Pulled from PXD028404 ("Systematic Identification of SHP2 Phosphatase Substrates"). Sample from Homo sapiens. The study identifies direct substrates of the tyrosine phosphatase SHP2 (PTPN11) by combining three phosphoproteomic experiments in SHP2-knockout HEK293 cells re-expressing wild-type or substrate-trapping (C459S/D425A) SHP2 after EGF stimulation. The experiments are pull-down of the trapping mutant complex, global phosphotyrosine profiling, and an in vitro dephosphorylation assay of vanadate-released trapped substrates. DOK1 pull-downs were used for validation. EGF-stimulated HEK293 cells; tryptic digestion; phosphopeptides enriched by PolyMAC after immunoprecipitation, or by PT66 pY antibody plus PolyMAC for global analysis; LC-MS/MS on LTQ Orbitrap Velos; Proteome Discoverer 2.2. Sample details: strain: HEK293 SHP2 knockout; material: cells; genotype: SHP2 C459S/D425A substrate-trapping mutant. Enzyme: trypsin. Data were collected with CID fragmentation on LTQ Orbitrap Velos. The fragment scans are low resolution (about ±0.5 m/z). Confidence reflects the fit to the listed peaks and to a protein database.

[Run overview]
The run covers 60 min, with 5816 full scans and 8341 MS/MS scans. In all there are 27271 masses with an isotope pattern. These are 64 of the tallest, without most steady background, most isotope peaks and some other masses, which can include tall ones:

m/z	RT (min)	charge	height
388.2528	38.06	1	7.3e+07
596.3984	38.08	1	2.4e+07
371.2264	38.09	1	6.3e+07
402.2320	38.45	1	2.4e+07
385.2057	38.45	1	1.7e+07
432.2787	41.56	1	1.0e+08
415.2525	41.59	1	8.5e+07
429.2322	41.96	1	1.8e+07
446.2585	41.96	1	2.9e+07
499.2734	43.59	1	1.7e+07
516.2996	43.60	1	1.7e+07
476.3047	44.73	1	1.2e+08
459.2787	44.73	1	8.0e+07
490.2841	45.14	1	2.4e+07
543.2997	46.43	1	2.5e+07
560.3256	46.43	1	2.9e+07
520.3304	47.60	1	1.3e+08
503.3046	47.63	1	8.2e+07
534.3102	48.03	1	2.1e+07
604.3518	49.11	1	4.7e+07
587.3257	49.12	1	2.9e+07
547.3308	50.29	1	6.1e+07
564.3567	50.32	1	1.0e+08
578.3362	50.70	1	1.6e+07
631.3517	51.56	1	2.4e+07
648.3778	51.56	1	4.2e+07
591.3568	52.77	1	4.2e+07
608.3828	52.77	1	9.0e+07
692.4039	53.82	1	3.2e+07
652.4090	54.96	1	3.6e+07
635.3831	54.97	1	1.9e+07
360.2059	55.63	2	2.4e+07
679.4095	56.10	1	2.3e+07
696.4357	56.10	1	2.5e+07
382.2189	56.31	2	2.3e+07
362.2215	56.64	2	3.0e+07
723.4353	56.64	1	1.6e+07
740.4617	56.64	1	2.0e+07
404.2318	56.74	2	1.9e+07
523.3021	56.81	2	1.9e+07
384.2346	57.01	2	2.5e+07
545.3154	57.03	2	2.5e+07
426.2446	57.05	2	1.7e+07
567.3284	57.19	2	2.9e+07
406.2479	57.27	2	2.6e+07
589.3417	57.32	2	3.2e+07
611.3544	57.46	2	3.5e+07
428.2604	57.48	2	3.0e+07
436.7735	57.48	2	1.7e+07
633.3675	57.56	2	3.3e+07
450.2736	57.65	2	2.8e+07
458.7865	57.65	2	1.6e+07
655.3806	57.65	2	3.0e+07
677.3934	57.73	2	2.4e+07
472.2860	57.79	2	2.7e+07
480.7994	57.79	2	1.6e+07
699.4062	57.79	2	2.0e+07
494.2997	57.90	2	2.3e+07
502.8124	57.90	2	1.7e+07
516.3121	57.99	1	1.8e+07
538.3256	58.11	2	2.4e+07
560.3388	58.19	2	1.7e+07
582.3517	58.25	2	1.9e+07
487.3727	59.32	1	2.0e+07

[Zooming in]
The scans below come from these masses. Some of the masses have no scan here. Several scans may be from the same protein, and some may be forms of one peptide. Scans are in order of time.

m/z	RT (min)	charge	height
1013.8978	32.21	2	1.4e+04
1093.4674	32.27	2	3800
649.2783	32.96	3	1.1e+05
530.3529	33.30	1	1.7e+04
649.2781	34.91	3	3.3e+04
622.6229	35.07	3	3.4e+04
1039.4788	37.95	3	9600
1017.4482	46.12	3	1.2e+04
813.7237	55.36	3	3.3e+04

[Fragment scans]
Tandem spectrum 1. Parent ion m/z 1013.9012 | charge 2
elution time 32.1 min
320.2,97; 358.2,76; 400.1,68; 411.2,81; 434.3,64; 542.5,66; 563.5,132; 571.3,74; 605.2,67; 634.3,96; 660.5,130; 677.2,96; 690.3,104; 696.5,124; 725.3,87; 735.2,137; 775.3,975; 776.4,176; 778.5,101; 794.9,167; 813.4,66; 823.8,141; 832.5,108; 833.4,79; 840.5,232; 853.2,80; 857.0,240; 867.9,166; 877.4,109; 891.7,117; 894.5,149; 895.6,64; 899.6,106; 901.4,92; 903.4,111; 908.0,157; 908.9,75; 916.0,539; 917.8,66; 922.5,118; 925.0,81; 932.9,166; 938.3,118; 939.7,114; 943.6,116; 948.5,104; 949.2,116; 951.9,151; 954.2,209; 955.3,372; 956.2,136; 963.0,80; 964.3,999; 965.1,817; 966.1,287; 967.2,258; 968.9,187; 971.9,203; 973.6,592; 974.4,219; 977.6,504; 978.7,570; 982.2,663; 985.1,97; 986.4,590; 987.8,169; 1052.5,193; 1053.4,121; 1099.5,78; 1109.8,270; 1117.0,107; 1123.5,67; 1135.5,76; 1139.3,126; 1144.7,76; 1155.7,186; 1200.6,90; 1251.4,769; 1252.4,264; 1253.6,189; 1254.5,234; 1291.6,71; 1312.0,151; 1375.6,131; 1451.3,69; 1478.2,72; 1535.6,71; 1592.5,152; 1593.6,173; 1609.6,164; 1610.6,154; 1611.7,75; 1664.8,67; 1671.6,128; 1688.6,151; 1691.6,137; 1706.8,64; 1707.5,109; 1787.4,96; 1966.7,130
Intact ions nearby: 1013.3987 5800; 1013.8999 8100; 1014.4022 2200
Putative peptide: YRPY(ph)DGAASAY(ph)AQNYR selected as M+1
Confidence in the match: likely
Other possibilities: Y(ph)RPYDGAASAY(ph)AQNYR selected as M+1 (unlikely)
From: Protein transport protein Sec16A (SEC16A, O15027)
Fragment assignments under the best match:
ion	m/z
b2	320.2
b3-NH3	400.1
y3-H2O	434.3
y5-NH3	634.3
b4	660.5
b5	775.3
b5 M+1	776.4
b6	832.5
y6-NH3	877.4
y6	894.5
y6 M+1	895.6
b7	903.4
y8	1052.5
y8 M+1	1053.4
y9	1123.5
y11	1251.4
y11 M+1	1252.4
b11	1375.6
y13-NH3	1592.5
y13-NH3 M+1	1593.6
y13	1609.6
y13 M+1	1610.6
b14-NH3	1671.6
b14	1688.6
y14	1706.8

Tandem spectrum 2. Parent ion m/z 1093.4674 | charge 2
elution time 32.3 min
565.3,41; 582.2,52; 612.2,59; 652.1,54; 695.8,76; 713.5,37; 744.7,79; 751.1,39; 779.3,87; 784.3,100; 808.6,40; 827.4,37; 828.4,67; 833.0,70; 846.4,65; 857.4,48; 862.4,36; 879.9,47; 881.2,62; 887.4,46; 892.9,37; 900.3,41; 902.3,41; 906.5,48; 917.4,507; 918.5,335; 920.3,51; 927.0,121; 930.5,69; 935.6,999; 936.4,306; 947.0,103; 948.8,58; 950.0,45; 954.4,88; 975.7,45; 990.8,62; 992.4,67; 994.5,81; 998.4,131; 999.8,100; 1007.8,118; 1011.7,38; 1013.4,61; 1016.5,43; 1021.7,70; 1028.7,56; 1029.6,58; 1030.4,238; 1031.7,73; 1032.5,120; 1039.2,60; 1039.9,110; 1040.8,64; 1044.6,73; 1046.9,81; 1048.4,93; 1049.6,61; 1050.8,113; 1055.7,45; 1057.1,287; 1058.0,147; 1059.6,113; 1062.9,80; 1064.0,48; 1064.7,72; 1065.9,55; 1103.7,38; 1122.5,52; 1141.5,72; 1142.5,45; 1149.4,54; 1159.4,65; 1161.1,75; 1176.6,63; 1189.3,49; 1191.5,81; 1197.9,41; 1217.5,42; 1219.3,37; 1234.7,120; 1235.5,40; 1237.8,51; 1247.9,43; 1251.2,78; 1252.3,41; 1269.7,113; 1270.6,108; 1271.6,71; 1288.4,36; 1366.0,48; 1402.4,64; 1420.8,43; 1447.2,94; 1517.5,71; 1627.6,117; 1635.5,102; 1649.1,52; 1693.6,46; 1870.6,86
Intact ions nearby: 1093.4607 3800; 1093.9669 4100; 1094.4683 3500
Putative peptide: STQPQQNNEELPTY(ph)EEAK
Confidence in the match: probable
Other possibilities: none
From: Angiomotin-like protein 1 (AMOTL1, Q8IY63)
Fragment assignments:
ion	m/z
b7	784.3
y7-NH3	900.3
y7	917.4
y7 M+1	918.5
y15++	935.6
y16++	999.8
y8-NH3	1013.4
y8	1030.4
y9-H2O	1141.5
y9	1159.4
b11	1269.7
b11 M+1	1270.6
y10	1288.4
y13-NH3	1627.6

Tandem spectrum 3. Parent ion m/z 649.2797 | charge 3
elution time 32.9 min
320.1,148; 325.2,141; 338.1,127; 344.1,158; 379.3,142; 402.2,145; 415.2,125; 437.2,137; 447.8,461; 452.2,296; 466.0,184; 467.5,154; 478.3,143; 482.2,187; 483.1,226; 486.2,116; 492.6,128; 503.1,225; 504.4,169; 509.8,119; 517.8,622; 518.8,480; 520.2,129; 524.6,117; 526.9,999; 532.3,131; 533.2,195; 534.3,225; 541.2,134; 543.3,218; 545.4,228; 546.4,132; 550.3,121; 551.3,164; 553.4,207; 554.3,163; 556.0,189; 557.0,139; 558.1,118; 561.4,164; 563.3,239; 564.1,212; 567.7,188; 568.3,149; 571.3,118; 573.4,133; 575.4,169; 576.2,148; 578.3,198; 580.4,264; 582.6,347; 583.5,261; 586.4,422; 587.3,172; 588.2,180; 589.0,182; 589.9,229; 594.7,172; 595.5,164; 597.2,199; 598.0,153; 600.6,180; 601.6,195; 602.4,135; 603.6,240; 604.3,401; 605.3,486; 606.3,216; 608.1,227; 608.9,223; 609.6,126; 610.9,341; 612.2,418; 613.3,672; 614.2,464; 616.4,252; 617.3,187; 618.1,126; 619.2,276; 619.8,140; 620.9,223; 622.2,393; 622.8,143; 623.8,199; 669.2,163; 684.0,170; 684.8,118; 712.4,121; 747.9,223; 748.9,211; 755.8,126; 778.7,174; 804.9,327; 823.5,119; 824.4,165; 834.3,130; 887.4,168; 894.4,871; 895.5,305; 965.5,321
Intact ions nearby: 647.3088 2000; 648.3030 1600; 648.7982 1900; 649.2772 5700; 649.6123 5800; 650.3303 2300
Putative peptide: YRPYDGAASAY(ph)AQNYR
Confidence in the match: likely
Other possibilities: YRPYDGAAS(ph)AYAQNYR (unlikely)
From: Protein transport protein Sec16A (SEC16A, O15027)
Fragment assignments under the best match:
ion	m/z
b2 or y2-H2O	320.1
b8++ or y6++	447.8
y3	452.2
b10-H2O++ or y8-H2O++	517.8
y8++ or b10++	526.9
b4-NH3 or y4-NH3	563.3
y4 or b4	580.4
y12++ or b12++	684.0
b13++	747.9
b14++	804.9
y6	894.4
y6 M+1	895.5
y7	965.5

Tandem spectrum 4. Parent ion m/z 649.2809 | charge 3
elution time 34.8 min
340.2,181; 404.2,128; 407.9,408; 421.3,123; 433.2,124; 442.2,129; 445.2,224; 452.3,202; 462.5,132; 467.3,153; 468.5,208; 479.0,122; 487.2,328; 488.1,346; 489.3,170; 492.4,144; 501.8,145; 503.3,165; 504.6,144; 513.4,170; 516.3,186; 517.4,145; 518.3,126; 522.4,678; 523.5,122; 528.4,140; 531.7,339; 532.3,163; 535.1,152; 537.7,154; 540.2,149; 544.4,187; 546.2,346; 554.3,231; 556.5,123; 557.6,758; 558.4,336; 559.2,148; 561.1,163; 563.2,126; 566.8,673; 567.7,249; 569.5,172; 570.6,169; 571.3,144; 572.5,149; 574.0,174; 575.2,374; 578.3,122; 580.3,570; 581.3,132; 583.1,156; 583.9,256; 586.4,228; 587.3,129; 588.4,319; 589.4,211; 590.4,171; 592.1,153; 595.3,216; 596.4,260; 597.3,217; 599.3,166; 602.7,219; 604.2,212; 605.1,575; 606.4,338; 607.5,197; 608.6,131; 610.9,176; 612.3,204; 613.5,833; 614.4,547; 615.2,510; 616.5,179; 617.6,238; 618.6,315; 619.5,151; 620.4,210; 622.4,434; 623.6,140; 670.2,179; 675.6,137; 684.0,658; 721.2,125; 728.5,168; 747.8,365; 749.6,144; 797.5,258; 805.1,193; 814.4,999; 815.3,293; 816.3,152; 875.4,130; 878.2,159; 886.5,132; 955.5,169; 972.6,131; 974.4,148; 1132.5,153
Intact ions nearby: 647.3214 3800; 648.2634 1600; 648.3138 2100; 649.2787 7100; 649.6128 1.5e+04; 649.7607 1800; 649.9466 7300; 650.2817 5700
Putative peptide: YRPY(ph)DGAASAYAQNYR
Confidence in the match: possible
Other possibilities: Y(ph)RPYDGAASAYAQNYR (possible)
From: Protein transport protein Sec16A (SEC16A, O15027)
Fragment assignments under the best match:
ion	m/z
y3	452.3
y8++	487.2
b8++	488.1
y9++	522.4
b9++	531.7
b10++	566.8
y4	580.3
y4 M+1	581.3
y11++	586.4
b12++	684.0
b13++	747.8
b14++ or y14-H2O++	805.1
y6	814.4
y6 M+1	815.3
b15++	886.5
y8	972.6
b8	974.4
b10	1132.5

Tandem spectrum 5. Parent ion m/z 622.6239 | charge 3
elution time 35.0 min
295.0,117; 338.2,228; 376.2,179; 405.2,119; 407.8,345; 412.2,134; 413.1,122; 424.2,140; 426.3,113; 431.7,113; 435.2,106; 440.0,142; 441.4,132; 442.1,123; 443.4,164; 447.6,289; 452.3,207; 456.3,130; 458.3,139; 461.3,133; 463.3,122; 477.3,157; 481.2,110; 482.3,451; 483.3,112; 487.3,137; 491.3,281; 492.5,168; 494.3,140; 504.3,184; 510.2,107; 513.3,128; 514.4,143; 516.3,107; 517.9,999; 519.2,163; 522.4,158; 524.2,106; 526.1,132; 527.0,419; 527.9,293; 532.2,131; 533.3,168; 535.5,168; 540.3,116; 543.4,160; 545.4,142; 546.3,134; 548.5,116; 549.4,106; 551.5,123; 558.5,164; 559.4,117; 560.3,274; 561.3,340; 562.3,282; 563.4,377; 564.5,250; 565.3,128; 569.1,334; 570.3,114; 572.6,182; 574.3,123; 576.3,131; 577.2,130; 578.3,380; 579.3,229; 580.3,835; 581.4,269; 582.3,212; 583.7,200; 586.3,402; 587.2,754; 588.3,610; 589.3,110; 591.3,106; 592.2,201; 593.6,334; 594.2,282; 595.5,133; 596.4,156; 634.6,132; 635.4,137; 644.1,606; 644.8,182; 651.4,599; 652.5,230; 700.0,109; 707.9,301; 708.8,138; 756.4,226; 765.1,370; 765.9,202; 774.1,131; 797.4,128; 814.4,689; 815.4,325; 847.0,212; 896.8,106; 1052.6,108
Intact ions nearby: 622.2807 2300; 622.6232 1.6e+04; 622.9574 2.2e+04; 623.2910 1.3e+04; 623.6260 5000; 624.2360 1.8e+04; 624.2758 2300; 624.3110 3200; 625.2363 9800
Putative peptide: YRPYDGAASAYAQNYR
Confidence in the match: confident
Other possibilities: none
From: Protein transport protein Sec16A (SEC16A, O15027)
Fragment assignments:
ion	m/z
y2	338.2
y6++	407.8
y3	452.3
b9++	491.3
y9++	522.4
b10++	527.0
y4 or b4	580.3
y11++	586.3
y12++ or b12++	644.1
y5	651.4
y5 M+1	652.5
b13++	707.9
b14++	765.1
y14++	774.1
y6	814.4
y6 M+1	815.4
b10	1052.6

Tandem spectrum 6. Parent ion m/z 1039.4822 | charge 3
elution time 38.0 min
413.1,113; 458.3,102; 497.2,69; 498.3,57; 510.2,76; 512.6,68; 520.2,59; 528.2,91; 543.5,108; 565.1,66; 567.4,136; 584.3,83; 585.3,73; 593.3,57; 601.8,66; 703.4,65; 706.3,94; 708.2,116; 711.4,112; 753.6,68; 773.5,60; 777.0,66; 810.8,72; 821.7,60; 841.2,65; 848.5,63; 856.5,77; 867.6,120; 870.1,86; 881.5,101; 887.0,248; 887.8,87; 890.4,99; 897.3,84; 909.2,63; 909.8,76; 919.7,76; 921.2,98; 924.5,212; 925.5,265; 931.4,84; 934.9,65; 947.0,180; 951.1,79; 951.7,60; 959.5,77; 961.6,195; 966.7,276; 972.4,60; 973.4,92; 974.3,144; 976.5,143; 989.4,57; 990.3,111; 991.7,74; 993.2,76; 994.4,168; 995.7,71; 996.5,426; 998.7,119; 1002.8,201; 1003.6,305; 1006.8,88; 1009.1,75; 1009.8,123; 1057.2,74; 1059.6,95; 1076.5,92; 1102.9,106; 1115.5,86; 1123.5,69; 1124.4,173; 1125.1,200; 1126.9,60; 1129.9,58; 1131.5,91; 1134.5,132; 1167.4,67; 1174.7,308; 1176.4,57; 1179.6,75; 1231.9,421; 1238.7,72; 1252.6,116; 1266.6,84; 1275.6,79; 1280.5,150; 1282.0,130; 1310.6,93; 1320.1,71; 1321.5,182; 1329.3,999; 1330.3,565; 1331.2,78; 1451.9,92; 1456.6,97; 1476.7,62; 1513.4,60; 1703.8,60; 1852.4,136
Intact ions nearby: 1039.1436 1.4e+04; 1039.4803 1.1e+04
Putative peptide: TLENPVNVY(ph)NPSHSDSLASQQSVASHPR selected as M+2
Confidence in the match: possible
Other possibilities: TLENPVNVY(ph)N(deam)PSHSDSLASQQSVASHPR selected as M+1 (unlikely)
From: Protein transport protein Sec16A (SEC16A, O15027), if the peptide is right
Fragment assignments under the best match:
ion	m/z
b4	458.3
y5	567.4
y11++	584.3
b13++	773.5
b8	867.6
y8	881.5
y17++	897.3
y25+++	924.5
b17++	974.3
y19++	1002.8
b18++ or y9	1009.8
y20-H2O++	1115.5
y20++	1124.4
y11	1167.4
y12 or y23++	1280.5
b24++	1310.6
y24-H2O++	1320.1
b11	1321.5
y24++	1329.3

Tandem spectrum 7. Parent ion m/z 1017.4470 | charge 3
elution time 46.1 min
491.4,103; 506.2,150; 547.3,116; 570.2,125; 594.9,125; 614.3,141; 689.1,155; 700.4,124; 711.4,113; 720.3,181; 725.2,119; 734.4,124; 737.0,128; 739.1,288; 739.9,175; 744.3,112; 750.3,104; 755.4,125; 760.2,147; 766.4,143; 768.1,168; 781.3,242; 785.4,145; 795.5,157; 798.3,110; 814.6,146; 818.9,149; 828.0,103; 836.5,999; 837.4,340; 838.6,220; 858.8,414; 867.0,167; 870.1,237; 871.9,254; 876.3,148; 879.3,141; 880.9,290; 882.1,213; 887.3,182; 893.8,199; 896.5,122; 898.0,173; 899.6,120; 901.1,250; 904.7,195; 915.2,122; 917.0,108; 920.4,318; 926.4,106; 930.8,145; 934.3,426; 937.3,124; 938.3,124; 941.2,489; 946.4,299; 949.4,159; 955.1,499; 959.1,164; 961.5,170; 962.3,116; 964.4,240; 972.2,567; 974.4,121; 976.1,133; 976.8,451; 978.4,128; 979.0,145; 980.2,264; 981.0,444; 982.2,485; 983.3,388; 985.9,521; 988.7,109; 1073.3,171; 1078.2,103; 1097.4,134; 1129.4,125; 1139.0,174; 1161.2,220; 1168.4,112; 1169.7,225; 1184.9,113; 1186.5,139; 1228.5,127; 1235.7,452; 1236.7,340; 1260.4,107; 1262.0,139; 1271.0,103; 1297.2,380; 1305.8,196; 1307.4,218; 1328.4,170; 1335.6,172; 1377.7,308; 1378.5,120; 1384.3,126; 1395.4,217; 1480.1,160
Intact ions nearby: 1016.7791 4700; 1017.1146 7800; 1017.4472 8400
Putative peptide: SHNVAAGSY(ph)EAPLPPGSFHGDFAYGTYR selected as M+2
Confidence in the match: unlikely
Other possibilities: S(ph)HNVAAGSYEAPLPPGSFHGDFAYGTYR selected as M+2 (unlikely); SHN(deam)VAAGS(ph)YEAPLPPGSFHGDFAYGTYR selected as M+1 (unlikely); SHNVAAGS(ph)YEAPLPPGSFHGDFAYGTYR selected as M+2 (unlikely)
From: Protein transport protein Sec16A (SEC16A, O15027), if the peptide is right
Fragment assignments under the best match:
ion	m/z
y15++	836.5
b17++	858.8
y17++	941.2
b9-H2O	949.4
y18++	976.8
y10	1186.5
b13	1377.7
b13 M+1	1378.5

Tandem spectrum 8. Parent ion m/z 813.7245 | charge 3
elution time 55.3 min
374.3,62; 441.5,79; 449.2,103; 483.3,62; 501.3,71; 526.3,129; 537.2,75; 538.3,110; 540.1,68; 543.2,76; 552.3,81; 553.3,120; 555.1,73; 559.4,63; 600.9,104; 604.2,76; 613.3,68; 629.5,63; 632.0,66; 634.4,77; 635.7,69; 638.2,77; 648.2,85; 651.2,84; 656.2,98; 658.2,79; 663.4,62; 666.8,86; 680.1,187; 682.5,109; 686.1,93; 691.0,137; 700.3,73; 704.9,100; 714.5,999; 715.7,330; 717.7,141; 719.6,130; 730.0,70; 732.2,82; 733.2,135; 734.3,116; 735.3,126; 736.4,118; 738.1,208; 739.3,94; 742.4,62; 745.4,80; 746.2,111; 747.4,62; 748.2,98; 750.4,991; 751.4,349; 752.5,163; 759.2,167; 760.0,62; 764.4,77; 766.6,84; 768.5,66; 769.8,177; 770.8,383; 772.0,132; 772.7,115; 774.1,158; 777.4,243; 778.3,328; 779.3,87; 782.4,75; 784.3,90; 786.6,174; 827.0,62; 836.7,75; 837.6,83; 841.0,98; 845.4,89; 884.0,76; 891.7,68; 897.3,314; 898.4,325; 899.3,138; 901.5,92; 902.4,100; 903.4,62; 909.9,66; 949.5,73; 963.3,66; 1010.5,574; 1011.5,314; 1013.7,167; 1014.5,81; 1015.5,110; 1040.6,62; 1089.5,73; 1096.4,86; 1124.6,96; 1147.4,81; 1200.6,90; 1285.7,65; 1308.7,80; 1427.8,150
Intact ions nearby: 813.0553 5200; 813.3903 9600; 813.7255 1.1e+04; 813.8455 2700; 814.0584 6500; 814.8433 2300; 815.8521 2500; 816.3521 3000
Putative peptide: M(ox)KWVT(ph)FISLLLLFSSAY(ph)SR selected as M+1
Confidence in the match: unlikely
Other possibilities: M(ox)KWVTFIS(ph)LLLLFSSAY(ph)SR selected as M+1 (unlikely)
From: Albumin (ALB, P02769, Bos taurus), a common contaminant, if the peptide is right
Fragment assignments under the best match:
ion	m/z
y7++	449.2
y5	663.4
y6-NH3	733.2
b5	742.4
y6	750.4
y6 M+1	751.4
b13++	845.4
y7	897.3
y8	1010.5
y8 M+1	1011.5
b8	1089.5

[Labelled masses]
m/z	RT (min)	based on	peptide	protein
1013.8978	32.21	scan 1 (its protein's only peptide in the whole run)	YRPY(ph)DGAASAY(ph)AQNYR selected as M+1 (site uncertain)	SEC16A (rests on one peptide)
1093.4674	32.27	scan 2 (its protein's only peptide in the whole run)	STQPQQNNEELPTY(ph)EEAK	AMOTL1 (rests on one peptide)
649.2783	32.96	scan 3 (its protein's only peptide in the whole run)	YRPYDGAASAY(ph)AQNYR (site uncertain)	SEC16A (rests on one peptide)
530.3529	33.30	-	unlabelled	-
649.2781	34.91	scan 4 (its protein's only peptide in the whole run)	YRPY(ph)DGAASAYAQNYR (site uncertain)	SEC16A (rests on one peptide)
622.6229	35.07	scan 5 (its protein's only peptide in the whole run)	YRPYDGAASAYAQNYR	SEC16A (rests on one peptide)
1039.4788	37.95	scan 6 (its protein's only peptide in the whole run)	TLENPVNVY(ph)NPSHSDSLASQQSVASHPR selected as M+2 (uncertain)	SEC16A, if the peptide is right (rests on one peptide)
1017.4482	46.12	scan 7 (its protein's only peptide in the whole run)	SHNVAAGSY(ph)EAPLPPGSFHGDFAYGTYR selected as M+2 (only a guess)	SEC16A, if the peptide is right (rests on one peptide)
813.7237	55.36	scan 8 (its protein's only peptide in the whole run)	M(ox)KWVT(ph)FISLLLLFSSAY(ph)SR selected as M+1 (only a guess)	ALB of Bos taurus, a contaminant, if the peptide is right (rests on one peptide)